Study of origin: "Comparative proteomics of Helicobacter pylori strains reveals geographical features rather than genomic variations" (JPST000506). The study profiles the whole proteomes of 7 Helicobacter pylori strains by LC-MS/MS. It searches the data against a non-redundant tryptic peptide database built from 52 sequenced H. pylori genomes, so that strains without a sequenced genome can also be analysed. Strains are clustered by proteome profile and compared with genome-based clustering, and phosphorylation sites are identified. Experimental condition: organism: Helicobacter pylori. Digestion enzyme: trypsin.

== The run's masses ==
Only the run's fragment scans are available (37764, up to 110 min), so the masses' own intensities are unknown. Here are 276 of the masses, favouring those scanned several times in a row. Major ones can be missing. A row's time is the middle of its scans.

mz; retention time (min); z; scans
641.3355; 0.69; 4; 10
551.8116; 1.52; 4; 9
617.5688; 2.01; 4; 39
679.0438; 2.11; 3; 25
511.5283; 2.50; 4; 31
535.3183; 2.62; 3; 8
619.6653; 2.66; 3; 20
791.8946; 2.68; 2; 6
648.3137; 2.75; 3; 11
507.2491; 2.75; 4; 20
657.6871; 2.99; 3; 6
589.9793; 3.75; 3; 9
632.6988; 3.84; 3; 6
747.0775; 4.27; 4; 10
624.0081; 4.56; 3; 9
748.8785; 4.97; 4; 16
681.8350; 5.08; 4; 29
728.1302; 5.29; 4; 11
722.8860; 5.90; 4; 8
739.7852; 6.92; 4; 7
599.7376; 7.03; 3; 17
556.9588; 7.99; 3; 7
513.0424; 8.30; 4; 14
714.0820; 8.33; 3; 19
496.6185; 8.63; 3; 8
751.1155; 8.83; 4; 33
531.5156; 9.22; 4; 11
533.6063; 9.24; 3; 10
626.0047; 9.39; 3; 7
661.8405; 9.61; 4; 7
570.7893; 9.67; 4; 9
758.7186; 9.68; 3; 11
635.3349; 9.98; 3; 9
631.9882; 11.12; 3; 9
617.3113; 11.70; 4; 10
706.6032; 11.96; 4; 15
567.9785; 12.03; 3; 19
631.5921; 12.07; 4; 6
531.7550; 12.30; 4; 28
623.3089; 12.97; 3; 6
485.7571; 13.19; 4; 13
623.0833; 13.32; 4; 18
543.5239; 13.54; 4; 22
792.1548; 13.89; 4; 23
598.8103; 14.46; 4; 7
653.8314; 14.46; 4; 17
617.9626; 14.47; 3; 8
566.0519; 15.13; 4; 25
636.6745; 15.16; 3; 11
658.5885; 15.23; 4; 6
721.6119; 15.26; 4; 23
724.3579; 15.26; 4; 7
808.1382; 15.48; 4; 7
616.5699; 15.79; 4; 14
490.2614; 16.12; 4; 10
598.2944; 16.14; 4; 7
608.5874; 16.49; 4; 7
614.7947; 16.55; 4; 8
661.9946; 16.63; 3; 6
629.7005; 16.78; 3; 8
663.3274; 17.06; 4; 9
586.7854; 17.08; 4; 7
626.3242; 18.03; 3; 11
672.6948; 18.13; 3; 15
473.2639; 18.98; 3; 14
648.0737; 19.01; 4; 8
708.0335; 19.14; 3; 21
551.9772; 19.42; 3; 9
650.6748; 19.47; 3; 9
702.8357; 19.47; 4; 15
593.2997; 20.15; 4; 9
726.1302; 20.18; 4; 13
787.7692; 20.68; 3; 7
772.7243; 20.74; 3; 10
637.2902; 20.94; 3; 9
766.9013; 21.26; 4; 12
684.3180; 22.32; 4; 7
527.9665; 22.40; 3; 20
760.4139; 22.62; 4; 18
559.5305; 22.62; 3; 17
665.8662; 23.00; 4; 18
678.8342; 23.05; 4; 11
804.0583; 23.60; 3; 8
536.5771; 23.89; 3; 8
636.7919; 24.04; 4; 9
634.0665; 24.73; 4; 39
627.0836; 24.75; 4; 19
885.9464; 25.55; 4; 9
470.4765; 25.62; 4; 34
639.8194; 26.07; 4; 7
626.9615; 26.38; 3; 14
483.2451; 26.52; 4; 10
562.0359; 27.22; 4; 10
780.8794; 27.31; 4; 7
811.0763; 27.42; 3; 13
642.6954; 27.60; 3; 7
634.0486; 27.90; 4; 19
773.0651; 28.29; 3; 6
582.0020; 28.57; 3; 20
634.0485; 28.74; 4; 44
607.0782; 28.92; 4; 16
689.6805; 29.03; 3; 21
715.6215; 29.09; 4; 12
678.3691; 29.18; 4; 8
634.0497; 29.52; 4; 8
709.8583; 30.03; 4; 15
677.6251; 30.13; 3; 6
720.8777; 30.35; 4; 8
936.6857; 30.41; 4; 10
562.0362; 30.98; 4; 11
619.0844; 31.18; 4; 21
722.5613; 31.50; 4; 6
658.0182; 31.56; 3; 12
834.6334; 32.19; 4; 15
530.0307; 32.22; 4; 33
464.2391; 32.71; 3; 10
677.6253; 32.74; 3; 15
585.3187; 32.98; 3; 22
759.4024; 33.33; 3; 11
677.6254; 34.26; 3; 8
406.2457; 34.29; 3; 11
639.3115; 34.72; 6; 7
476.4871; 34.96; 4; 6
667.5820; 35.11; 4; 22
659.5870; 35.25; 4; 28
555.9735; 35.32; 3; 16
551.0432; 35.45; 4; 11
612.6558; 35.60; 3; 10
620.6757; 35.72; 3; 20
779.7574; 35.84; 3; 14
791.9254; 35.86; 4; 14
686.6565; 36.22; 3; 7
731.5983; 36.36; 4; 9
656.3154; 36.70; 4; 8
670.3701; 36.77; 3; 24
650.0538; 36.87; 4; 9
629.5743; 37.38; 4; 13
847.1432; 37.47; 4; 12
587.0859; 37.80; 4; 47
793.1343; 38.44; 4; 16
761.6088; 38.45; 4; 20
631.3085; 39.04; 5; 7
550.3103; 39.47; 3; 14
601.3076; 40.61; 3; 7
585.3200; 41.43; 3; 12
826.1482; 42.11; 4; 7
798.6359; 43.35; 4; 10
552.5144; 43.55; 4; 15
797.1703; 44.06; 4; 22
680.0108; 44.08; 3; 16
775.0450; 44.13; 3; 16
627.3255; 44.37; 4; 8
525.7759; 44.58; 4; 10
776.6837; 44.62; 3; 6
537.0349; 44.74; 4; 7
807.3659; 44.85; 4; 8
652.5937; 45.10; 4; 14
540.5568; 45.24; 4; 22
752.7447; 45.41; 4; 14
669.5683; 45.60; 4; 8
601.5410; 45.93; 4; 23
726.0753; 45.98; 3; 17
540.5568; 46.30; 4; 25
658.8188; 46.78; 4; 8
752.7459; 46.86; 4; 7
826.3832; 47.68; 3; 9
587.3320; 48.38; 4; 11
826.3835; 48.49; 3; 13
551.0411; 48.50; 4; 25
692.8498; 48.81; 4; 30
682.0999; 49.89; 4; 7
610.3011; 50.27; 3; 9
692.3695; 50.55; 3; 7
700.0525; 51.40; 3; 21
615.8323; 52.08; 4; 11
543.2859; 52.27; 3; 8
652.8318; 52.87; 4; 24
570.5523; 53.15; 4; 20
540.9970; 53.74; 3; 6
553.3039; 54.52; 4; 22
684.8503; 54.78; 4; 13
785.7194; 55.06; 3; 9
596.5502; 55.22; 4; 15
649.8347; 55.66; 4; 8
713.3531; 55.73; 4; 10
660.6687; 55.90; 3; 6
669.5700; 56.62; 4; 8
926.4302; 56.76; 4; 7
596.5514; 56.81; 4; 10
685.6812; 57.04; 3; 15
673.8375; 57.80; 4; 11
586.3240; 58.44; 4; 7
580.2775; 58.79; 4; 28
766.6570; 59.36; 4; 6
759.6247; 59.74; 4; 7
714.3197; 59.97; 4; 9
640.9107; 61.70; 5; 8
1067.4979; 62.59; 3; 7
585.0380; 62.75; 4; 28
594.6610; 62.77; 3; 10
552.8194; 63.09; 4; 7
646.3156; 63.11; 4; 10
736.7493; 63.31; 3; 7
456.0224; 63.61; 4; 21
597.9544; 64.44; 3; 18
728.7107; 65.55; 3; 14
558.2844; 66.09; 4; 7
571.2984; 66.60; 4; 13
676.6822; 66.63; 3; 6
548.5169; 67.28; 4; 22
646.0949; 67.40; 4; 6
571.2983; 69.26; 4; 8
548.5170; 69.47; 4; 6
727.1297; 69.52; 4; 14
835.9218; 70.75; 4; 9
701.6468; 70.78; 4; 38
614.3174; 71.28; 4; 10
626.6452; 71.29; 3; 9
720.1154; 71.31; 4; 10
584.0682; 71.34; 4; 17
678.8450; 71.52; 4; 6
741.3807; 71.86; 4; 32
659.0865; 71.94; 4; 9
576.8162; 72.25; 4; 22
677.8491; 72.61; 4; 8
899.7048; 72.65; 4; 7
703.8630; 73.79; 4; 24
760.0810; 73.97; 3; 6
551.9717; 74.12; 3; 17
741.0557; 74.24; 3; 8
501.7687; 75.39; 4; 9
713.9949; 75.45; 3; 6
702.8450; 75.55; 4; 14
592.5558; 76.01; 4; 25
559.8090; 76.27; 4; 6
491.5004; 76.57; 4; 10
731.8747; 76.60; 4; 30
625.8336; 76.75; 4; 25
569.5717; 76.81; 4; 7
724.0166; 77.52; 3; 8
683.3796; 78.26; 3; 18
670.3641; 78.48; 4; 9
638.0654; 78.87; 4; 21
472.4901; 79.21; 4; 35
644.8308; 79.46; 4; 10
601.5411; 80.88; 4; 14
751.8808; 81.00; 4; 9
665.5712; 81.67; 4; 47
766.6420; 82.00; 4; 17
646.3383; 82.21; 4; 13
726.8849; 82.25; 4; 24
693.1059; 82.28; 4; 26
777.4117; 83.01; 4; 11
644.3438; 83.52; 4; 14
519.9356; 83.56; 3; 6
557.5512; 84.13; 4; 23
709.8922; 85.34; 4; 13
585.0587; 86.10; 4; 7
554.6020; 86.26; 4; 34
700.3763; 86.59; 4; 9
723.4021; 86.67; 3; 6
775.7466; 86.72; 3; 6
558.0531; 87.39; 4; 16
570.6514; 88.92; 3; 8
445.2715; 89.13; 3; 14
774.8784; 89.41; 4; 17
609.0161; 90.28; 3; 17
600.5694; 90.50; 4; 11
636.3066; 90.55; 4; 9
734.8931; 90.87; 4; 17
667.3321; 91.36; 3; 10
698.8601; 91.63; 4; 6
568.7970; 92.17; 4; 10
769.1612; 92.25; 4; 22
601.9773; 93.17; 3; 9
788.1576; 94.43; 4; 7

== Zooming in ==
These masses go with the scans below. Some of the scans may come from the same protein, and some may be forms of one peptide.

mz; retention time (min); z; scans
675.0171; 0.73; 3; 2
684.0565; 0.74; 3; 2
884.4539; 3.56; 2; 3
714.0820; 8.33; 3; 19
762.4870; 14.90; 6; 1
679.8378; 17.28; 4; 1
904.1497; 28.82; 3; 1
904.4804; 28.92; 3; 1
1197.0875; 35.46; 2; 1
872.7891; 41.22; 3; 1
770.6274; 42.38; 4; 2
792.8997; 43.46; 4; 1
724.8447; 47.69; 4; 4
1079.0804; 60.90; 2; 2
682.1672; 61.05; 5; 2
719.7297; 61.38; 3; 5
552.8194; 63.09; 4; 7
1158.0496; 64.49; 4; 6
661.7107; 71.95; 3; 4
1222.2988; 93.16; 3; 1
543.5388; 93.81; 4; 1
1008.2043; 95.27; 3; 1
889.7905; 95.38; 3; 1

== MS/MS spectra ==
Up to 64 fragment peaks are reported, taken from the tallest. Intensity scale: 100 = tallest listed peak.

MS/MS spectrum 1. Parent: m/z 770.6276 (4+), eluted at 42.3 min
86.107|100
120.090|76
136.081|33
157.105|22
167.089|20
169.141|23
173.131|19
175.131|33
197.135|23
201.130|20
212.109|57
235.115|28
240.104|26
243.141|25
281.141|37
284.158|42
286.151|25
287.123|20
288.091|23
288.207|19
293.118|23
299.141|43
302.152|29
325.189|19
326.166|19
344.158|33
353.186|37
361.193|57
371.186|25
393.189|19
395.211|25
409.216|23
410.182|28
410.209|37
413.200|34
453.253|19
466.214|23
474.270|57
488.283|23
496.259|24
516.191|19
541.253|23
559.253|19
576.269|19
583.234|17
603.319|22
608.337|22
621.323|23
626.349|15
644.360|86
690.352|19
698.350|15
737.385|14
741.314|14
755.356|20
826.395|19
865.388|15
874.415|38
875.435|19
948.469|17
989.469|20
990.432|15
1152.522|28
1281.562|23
Leading candidate: EQLGMLATFISPNSPVIEYDDDGLIGER
Reliability: low, 45%
Close rivals: EQLGMLTAFISPNSPVIEYDDDGLIGER [low, 45%]
Another sequence also explains some of the peaks.
Fragment annotation (best match): 286.151 is y2-H2O; 302.152 is int(LGM); 344.158 is y3-NH3; 353.186 is b3-H2O; 371.186 is b3; 410.209 is b4-H2O; 474.270 is y4; 541.253 is b5-H2O; 559.253 is b5; 608.337 is int(PNSPVI); 644.360 is y6; 874.415 is y8; 989.469 is y9; 1152.522 is y10; 1281.562 is y11

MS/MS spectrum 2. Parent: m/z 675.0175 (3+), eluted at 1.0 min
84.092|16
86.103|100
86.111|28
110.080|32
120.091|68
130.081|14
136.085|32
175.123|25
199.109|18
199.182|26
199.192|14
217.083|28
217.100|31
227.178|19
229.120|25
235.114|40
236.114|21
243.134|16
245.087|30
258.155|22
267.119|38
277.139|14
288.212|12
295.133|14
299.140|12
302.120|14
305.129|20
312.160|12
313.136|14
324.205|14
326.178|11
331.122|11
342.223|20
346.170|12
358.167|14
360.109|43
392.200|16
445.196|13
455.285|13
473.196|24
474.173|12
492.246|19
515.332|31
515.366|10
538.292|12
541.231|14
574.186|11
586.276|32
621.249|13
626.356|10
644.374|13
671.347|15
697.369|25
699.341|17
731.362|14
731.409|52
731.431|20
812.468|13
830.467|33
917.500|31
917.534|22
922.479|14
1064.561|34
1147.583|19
Leading candidate: ILDEDLIM(ox)FSVSENLIR
Reliability: high, 99%
Protein: Competence protein (AA973_05590, A0A024C9F8)
Fragment annotation: 199.182 is a2; 227.178 is b2; 515.332 is y4; 586.276 is b5; 626.356 is y5-H2O; 644.374 is y5; 731.409 is y6; 812.468 is y7-H2O; 830.467 is y7; 917.500 is y8; 1064.561 is y9

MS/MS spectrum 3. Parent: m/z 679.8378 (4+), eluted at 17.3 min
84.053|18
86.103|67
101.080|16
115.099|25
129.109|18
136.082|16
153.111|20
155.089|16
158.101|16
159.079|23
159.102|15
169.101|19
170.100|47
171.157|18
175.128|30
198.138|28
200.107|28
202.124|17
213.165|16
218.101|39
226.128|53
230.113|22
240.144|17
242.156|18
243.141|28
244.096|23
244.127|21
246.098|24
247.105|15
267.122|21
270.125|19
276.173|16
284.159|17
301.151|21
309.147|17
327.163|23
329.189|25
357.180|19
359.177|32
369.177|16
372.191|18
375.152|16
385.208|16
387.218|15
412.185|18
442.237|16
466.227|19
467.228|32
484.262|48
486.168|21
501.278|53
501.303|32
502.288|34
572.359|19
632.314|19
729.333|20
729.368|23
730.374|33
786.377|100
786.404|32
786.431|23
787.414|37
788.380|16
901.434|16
Leading candidate: unassigned

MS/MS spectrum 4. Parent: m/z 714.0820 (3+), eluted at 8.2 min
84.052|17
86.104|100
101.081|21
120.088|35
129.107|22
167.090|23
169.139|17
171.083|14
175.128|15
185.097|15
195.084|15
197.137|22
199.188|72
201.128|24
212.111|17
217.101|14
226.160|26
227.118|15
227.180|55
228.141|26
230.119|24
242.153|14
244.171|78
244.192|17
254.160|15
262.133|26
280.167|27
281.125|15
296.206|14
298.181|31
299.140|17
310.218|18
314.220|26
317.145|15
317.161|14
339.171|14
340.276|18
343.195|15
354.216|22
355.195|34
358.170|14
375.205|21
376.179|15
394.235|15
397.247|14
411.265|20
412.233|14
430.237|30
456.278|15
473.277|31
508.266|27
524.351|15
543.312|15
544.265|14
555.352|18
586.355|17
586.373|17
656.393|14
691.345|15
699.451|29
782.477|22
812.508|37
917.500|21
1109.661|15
Leading candidate: ILSTQINFNPSLLLLTQPK
Reliability: fairly high, 90%
Protein: IS701 family transposase (C2R72_00345, A0A2T6VYK3)
Fragment annotation: 354.216 is y3-H2O; 355.195 is y3-NH3; 397.247 is b4-H2O; 473.277 is y4; 543.312 is b5; 555.352 is y10 2+; 586.355 is y5; 656.393 is b6; 699.451 is y6; 812.508 is y7; 917.500 is b8

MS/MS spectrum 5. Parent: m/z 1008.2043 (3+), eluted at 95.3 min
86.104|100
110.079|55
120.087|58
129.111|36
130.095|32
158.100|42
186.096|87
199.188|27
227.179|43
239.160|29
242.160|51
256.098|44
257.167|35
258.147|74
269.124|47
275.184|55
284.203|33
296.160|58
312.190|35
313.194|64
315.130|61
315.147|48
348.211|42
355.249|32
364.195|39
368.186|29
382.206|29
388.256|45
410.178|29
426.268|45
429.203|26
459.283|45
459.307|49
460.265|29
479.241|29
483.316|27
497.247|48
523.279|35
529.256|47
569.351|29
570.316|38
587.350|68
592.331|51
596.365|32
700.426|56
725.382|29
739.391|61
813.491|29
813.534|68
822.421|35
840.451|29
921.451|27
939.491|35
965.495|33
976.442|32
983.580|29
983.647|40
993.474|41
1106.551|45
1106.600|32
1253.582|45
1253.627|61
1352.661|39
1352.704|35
Leading candidate: NAEVTPLHMLFVMLNNSQGILIQALQK
Reliability: fairly high, 90%
Protein: a variant or close relative of Chaperone protein ClpB (clpB, P71404)
Fragment annotation: 258.147 is y2-NH3; 312.190 is int(TPL); 315.130 is b3; 388.256 is y3; 426.268 is int(LIQA); 479.241 is int(PLHM); 497.247 is b9 2+; 529.256 is int(HMLF); 570.316 is y5-NH3; 587.350 is y5; 592.331 is int(PLHML); 700.426 is y6; 725.382 is b7; 739.391 is int(PLHMLF); 813.534 is y7; 976.442 is b9-NH3; 993.474 is b9; 1106.551 is b10; 1253.627 is b11; 1352.704 is b12

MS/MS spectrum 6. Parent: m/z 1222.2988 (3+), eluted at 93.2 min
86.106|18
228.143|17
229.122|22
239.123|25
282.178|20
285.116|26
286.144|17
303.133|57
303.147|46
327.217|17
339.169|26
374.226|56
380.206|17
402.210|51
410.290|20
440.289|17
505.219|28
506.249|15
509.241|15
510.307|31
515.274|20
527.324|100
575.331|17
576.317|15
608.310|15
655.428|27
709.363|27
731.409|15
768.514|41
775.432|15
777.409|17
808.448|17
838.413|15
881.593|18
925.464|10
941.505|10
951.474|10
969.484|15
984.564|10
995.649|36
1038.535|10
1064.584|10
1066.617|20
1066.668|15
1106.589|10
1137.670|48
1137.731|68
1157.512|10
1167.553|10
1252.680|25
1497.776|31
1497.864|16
Leading candidate: STNVILFIDEIHTIVGAGASEGGMDAANILKPALAR
Reliability: fairly high, 90%
Protein: a variant or close relative of Chaperone protein ClpB (clpB, P71404)
Fragment annotation: 285.116 is b3-H2O; 303.133 is b3; 440.289 is int(NVIL); 510.307 is y5-NH3; 515.274 is b5; 527.324 is y5; 655.428 is y6; 768.514 is y7; 775.432 is b7; 881.593 is y8; 995.649 is y9; 1066.668 is y10; 1137.731 is y11

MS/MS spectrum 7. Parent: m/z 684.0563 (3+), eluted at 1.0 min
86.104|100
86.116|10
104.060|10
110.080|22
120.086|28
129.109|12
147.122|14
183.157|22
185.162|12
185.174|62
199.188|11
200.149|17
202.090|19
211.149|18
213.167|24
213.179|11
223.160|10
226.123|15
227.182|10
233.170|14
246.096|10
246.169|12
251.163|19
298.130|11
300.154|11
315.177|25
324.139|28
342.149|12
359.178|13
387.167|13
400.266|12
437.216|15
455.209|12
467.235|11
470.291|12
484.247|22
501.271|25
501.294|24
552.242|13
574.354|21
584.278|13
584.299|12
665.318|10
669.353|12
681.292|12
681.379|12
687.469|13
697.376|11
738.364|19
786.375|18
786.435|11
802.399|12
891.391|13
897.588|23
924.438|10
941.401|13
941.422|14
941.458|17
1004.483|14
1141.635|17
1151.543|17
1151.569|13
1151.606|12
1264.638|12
Leading candidate: IVFLGEHLDEPIISNLIK
Reliability: low, 60%
Close rivals: anything else [low, 40%]
Protein: Methionine import ATP-binding protein MetN (metN, O26096), if the peptide is right
Fragment annotation: 185.162 is a2; 470.291 is y4-NH3; 574.354 is y5; 897.588 is y8; 1141.635 is y10

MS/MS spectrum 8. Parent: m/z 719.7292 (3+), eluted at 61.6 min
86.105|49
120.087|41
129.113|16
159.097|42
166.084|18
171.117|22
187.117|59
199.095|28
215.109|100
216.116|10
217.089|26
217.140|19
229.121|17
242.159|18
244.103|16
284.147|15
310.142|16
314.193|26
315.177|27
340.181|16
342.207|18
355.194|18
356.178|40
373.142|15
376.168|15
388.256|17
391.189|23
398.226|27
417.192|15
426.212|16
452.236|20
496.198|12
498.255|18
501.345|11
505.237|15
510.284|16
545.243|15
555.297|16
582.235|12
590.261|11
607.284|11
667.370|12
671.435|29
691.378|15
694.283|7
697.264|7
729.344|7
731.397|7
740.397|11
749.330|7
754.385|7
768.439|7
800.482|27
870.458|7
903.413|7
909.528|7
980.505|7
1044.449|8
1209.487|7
Leading candidate: SSSENLSVGLGLNVEGLLGALK
Reliability: low, 60%
Close rivals: anything else [low, 40%]
Protein: a variant or close relative of Nucleoside triphosphate pyrophosphatase (maf, A0AAE7TRA8), if the peptide is right
Fragment annotation: 373.142 is b4-H2O; 388.256 is y4; 501.345 is y5; 671.435 is y7; 800.482 is y8

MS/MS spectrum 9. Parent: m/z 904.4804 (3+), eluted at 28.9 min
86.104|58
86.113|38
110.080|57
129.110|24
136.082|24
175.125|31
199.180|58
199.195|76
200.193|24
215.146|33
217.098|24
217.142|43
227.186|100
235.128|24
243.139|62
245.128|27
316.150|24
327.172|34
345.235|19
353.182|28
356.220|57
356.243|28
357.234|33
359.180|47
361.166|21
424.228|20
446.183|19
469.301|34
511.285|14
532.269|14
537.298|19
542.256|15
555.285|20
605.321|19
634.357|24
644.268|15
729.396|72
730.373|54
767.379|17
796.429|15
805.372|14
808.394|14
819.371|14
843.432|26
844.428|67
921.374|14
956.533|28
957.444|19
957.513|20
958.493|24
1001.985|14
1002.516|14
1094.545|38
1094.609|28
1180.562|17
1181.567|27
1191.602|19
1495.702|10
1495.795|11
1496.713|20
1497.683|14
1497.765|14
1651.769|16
Leading candidate: LLELLKPFNFSDLSHLNPTQ(deam)LDR
Reliability: medium, 70%
Close rivals: LLELLKPFNFSDLSHLN(deam)PTQLDR [very low, 15%]; anything else [very low, 15%]
The site of the modification is ambiguous.
Protein: a variant or close relative of Glutamate--tRNA ligase 1 (gltX1, P96551)
Fragment annotation (best match): 199.180 is a2; 356.220 is b3; 469.301 is b4; 532.269 is y4; 730.373 is y6; 844.428 is y7; 957.513 is y8; 1094.545 is y9; 1496.713 is y13

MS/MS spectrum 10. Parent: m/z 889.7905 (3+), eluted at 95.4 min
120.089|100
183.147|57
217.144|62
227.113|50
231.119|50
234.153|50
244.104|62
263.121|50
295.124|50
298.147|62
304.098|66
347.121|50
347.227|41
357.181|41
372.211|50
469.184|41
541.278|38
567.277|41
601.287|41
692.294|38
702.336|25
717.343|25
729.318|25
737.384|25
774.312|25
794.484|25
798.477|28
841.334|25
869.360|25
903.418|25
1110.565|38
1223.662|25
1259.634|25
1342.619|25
Leading candidate: FTLNEPEAPFLANLGMDFLSILSK
Reliability: low, 60%
Close rivals: anything else [low, 40%]
Protein: a variant or close relative of ABC transporter substrate-binding protein (HGK51_01530, A0ABD7CB08), if the peptide is right
Fragment annotation: 347.227 is y3; 702.336 is b6; 1110.565 is y10; 1223.662 is y11; 1259.634 is b11

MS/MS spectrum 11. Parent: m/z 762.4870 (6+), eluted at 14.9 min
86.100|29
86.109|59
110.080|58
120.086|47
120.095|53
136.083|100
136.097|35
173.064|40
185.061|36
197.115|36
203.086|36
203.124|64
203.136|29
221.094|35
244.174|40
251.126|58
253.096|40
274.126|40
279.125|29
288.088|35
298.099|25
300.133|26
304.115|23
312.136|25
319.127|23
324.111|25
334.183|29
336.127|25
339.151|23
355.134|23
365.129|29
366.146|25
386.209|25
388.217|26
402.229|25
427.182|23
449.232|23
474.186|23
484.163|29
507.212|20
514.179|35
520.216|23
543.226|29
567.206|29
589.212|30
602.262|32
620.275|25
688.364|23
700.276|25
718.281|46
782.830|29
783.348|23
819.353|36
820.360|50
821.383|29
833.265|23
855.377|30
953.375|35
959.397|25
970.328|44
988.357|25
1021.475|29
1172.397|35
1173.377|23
Leading candidate: unidentified

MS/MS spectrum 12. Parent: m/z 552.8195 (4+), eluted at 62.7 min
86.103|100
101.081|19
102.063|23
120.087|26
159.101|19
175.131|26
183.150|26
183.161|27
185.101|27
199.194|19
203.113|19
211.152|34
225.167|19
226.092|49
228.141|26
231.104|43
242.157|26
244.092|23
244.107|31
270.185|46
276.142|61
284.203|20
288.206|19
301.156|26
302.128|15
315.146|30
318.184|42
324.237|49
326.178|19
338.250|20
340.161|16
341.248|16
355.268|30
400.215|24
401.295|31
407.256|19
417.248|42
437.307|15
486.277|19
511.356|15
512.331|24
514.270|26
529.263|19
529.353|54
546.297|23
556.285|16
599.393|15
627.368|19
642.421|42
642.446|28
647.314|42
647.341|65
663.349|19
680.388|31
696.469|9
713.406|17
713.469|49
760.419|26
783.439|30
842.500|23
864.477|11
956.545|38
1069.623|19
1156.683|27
Leading candidate: FQPILLNEPSINEALQILR
Reliability: high, 99%
Protein: Chaperone protein ClpB (clpB, P71404)
Fragment annotation: 288.206 is y2; 401.295 is y3; 486.277 is b4; 512.331 is y4-NH3; 529.353 is y4; 627.368 is y11 2+; 642.421 is y5; 713.469 is y6; 842.500 is y7; 956.545 is y8; 1069.623 is y9; 1156.683 is y10
Probable co-eluting peptide: VGILVWDLITEVNGK/3 at m/z 552.65, with 270.185 is b3; 417.248 is y4; 647.341 is y6; 760.419 is y7; 783.439 is b7

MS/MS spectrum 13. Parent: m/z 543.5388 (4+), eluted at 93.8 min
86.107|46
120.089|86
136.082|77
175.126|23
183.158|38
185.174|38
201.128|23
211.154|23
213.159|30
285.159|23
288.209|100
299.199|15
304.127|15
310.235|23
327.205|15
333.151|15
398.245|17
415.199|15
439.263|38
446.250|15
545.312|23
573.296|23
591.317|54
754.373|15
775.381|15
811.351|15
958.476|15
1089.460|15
Leading candidate: IVNAFVPLVEMFGYSTDLR
Reliability: fairly high, 90%
Protein: Elongation factor G (fusA, P56002)
Fragment annotation: 213.159 is b2; 285.159 is int(VNA); 288.209 is y2; 327.205 is b3; 398.245 is b4; 545.312 is b5; 573.296 is y5-H2O; 591.317 is y5; 754.373 is y6; 958.476 is y8

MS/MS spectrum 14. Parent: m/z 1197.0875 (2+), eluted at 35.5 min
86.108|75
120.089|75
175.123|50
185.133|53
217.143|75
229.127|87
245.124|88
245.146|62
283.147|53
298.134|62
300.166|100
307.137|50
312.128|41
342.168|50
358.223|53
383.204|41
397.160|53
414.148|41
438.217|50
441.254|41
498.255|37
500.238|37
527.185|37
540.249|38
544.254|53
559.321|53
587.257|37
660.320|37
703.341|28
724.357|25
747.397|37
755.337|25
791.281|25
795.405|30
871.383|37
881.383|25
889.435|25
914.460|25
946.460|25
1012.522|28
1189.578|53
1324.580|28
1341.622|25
Leading candidate: FPIFQGGMGVGISWDELAGNVAK
Reliability: low, 60%
Close rivals: anything else [low, 40%]
Protein: 2-nitropropane dioxygenase (AA973_02810, A0A1A9HAH7), if the peptide is right
Fragment annotation: 245.124 is b2; 559.321 is y6; 747.397 is b7; 1189.578 is y11

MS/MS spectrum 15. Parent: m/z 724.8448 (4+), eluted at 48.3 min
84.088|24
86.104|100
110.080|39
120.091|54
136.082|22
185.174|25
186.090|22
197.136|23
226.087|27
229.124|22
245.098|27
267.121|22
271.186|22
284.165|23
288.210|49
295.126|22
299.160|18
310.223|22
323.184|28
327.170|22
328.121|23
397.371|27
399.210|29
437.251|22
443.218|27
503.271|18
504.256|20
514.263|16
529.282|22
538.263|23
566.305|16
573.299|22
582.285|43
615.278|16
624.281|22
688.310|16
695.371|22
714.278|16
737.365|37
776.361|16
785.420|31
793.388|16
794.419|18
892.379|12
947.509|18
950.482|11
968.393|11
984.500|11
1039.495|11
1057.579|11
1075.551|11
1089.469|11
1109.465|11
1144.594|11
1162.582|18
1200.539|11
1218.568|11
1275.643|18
Leading candidate: none found

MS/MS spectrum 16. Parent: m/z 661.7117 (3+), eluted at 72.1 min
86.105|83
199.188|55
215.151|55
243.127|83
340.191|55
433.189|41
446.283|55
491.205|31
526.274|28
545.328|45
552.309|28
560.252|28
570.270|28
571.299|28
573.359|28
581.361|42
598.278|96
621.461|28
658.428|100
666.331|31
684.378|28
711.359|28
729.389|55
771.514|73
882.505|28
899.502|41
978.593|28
Leading candidate: EPLEFIIGANQIIVGLEK
Reliability: low, 60%
Close rivals: anything else [low, 40%]
Protein: a variant or close relative of Peptidyl-prolyl cis-trans isomerase (HK440_06245, A0A439CBQ8), if the peptide is right
Fragment annotation: 340.191 is b3; 545.328 is y5; 598.278 is b5-H2O; 711.359 is b6-H2O; 729.389 is b6; 899.502 is b8

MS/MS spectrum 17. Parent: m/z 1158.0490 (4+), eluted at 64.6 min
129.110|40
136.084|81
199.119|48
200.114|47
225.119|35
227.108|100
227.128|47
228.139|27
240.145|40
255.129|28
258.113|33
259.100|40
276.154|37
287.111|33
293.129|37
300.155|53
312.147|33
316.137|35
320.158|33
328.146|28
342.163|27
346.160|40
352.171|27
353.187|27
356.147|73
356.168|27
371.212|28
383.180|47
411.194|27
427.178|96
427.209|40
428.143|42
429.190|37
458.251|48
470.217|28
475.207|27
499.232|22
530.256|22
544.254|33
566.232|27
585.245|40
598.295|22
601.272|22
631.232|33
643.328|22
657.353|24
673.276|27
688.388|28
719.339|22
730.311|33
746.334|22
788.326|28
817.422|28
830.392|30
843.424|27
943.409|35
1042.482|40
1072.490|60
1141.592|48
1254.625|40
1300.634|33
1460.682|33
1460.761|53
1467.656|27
Leading candidate: AQIGEWEEVVIAPEEAYGVYESSYLQEVPRDQFEGIELEK
Reliability: low, 60%
Close rivals: anything else [low, 40%]
Protein: Peptidyl-prolyl cis-trans isomerase (HK440_06245, A0A439CBQ8), if the peptide is right
Fragment annotation: 276.154 is y2; 353.187 is b4-NH3; 688.388 is y6; 817.422 is y7; 943.409 is b8; 1042.482 is b9; 1254.625 is b11; 1460.761 is y12

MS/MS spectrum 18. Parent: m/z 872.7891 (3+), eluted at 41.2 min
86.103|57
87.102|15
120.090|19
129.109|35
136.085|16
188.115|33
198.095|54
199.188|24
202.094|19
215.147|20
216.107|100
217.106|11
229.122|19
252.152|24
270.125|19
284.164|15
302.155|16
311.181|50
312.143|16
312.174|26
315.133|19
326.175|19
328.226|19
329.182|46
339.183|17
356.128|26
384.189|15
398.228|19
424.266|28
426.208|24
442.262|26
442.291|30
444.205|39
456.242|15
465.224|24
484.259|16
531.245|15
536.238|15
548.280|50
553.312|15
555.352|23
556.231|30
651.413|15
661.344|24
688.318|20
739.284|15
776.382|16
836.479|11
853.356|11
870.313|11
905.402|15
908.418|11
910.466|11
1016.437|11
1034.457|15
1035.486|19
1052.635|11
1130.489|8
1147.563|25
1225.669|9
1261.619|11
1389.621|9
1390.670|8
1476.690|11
Leading candidate: NTILILTSNVASGALLEENLSEADK at M+1
Reliability: low, 60%
Close rivals: NTILILTSNVASGALLEEDLSEADK [very low, 5%]; anything else [very low, 35%]
Another sequence also explains some of the peaks.
Protein: a variant or close relative of Chaperone protein ClpB (clpB, P71404), if the peptide is right
Fragment annotation (best match): 329.182 is b3; 442.262 is b4; 444.205 is y4-H2O; 531.245 is y5-H2O; 555.352 is b5; 651.413 is b6-NH3; 776.382 is y7; 1016.437 is y9-H2O; 1034.457 is y9; 1147.563 is y10

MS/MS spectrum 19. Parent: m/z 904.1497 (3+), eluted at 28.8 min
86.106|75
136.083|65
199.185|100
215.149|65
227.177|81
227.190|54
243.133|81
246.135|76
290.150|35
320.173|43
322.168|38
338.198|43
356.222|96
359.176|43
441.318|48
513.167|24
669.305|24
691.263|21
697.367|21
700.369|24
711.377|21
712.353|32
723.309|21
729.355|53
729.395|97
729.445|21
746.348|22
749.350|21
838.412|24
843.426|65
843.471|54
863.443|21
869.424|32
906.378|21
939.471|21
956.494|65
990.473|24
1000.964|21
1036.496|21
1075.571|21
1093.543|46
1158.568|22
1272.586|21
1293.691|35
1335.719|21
Leading candidate: LLELLKPFNFSDLSHLNPTQLDR
Reliability: fairly high, 90%
Protein: a variant or close relative of Glutamate--tRNA ligase 1 (gltX1, P96551)
Fragment annotation: 199.185 is a2; 227.177 is b2; 290.150 is y2; 356.222 is b3; 359.176 is int(PFN); 711.377 is y6-H2O; 712.353 is y6-NH3; 729.395 is y6; 843.426 is y7; 939.471 is y8-NH3; 1075.571 is y9-H2O; 1293.691 is y11

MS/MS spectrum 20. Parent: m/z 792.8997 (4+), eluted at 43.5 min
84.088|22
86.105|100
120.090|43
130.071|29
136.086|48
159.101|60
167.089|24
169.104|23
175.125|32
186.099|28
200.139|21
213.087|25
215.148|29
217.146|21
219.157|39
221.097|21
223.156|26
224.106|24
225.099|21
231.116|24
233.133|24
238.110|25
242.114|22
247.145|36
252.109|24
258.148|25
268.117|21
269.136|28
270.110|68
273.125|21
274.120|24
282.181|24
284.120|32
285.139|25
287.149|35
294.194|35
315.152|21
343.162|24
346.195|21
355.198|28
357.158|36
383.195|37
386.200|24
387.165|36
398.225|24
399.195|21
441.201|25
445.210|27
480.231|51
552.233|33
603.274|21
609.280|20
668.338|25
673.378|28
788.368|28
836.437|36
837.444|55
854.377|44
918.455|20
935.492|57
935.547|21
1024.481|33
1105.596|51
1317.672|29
Leading candidate: YGTTEIEPALATSWDISLDGLVYTFHLR
Reliability: low, 60%
Close rivals: anything else [low, 40%]
Protein: a variant or close relative of ABC transporter substrate-binding protein (HGK51_01530, A0ABD7CB08), if the peptide is right
Fragment annotation: 552.233 is b5; 673.378 is y5; 836.437 is y6; 935.492 is y7; 1105.596 is y9

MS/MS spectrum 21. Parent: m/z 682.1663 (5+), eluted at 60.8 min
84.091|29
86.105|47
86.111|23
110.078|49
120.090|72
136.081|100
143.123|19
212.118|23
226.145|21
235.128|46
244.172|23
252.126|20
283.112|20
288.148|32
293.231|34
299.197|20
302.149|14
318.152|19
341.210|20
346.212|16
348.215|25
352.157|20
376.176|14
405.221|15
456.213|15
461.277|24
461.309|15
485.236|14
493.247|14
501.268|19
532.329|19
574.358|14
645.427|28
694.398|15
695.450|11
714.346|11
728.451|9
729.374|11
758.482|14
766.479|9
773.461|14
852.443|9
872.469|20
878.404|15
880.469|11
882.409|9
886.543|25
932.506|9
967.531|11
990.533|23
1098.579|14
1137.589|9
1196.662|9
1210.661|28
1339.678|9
Leading candidate: APHLLLLAGIQGDEPGGFNAANLFLMHYSVLK
Reliability: low, 60%
Close rivals: anything else [low, 40%]
Protein: Purine-nucleoside phosphorylase (HGK51_01895, A0ABD7CBY2), if the peptide is right
Fragment annotation: 288.148 is b3-H2O; 532.329 is b5; 758.482 is b7; 886.543 is b9; 990.533 is y8

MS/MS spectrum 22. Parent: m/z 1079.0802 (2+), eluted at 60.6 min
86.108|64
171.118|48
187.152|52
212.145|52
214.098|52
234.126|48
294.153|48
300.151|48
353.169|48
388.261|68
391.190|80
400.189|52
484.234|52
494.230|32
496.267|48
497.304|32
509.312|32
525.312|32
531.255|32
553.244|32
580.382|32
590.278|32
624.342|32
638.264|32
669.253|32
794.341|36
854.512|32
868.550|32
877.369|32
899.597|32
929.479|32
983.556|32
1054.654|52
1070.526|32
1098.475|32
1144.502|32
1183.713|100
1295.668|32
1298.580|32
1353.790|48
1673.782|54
Leading candidate: SSSENLSVGLGLNVEGLLGALK
Reliability: low, 60%
Close rivals: anything else [low, 40%]
Protein: a variant or close relative of Nucleoside triphosphate pyrophosphatase (maf, A0AAE7TRA8), if the peptide is right
Fragment annotation: 388.261 is y4; 983.556 is y20-NH3 2+; 1183.713 is y12; 1353.790 is y14

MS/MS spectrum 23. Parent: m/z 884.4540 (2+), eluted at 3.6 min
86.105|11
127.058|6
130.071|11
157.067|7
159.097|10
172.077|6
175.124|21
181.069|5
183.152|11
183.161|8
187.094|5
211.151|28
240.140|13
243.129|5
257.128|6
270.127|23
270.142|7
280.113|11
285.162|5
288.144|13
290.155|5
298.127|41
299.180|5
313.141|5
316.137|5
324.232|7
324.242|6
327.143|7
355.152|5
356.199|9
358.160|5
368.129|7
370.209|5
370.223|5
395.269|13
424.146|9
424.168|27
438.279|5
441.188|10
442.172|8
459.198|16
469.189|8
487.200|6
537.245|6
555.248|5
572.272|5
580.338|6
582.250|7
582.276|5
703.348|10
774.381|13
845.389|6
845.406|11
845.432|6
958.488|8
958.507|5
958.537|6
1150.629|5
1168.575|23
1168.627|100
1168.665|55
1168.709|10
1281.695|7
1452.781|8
Leading candidate: EWGNIPIIAAGGIWDR
Reliability: fairly high, 90%
Protein: a variant or close relative of 2-nitropropane dioxygenase (AA973_02810, A0A1A9HAH7)
Fragment annotation: 459.198 is y3-NH3; 469.189 is b4-H2O; 487.200 is b4; 572.272 is y4-NH3; 582.276 is b5-H2O; 703.348 is y6; 774.381 is y7; 845.432 is y8; 958.507 is y9; 1150.629 is y11-H2O; 1168.665 is y11; 1452.781 is y14

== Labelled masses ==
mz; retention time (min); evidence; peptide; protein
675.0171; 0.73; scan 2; ILDEDLIM(ox)FSVSENLIR; Competence protein (A0A024C9F8)
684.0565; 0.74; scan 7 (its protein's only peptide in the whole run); IVFLGEHLDEPIISNLIK (uncertain); metN, if the peptide is right (rests on one peptide)
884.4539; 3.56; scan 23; EWGNIPIIAAGGIWDR; a variant or close relative of 2-nitropropane dioxygenase (A0A1A9HAH7)
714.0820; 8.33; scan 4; ILSTQINFNPSLLLLTQPK; IS701 family transposase (A0A2T6VYK3)
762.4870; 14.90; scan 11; no label; -
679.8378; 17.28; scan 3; no label; -
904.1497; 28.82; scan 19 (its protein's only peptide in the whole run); LLELLKPFNFSDLSHLNPTQLDR; a variant or close relative of gltX1 (rests on one peptide)
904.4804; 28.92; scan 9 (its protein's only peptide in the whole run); LLELLKPFNFSDLSHLNPTQ(deam)LDR (site uncertain); a variant or close relative of gltX1 (rests on one peptide)
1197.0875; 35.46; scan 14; FPIFQGGMGVGISWDELAGNVAK (uncertain); 2-nitropropane dioxygenase (A0A1A9HAH7), if the peptide is right
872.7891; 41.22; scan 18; NTILILTSNVASGALLEENLSEADK at M+1 (uncertain); a variant or close relative of clpB, if the peptide is right
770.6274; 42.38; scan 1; EQLGMLATFISPNSPVIEYDDDGLIGER (only a guess); -
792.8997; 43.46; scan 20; YGTTEIEPALATSWDISLDGLVYTFHLR (uncertain); a variant or close relative of ABC transporter substrate-binding protein (A0ABD7CB08), if the peptide is right
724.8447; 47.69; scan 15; no label; -
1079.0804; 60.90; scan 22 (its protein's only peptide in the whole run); SSSENLSVGLGLNVEGLLGALK (uncertain); a variant or close relative of maf, if the peptide is right (rests on one peptide)
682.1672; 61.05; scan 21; APHLLLLAGIQGDEPGGFNAANLFLMHYSVLK (uncertain); Purine-nucleoside phosphorylase (A0ABD7CBY2), if the peptide is right
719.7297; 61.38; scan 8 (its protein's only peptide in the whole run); SSSENLSVGLGLNVEGLLGALK (uncertain); a variant or close relative of maf, if the peptide is right (rests on one peptide)
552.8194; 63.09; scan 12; FQPILLNEPSINEALQILR; clpB
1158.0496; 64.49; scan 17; AQIGEWEEVVIAPEEAYGVYESSYLQEVPRDQFEGIELEK (uncertain); Peptidyl-prolyl cis-trans isomerase (A0A439CBQ8), if the peptide is right
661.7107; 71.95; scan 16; EPLEFIIGANQIIVGLEK (uncertain); a variant or close relative of Peptidyl-prolyl cis-trans isomerase (A0A439CBQ8), if the peptide is right
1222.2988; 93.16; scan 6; STNVILFIDEIHTIVGAGASEGGMDAANILKPALAR; a variant or close relative of clpB
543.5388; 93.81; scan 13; IVNAFVPLVEMFGYSTDLR; fusA
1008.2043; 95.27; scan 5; NAEVTPLHMLFVMLNNSQGILIQALQK; a variant or close relative of clpB
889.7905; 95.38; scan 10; FTLNEPEAPFLANLGMDFLSILSK (uncertain); a variant or close relative of ABC transporter substrate-binding protein (A0ABD7CB08), if the peptide is right

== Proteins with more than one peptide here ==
- Scans 5, 6 and 12: 3 peptides of Chaperone protein ClpB (clpB, P71404) or of its close relatives. Scan 18 may belong here too.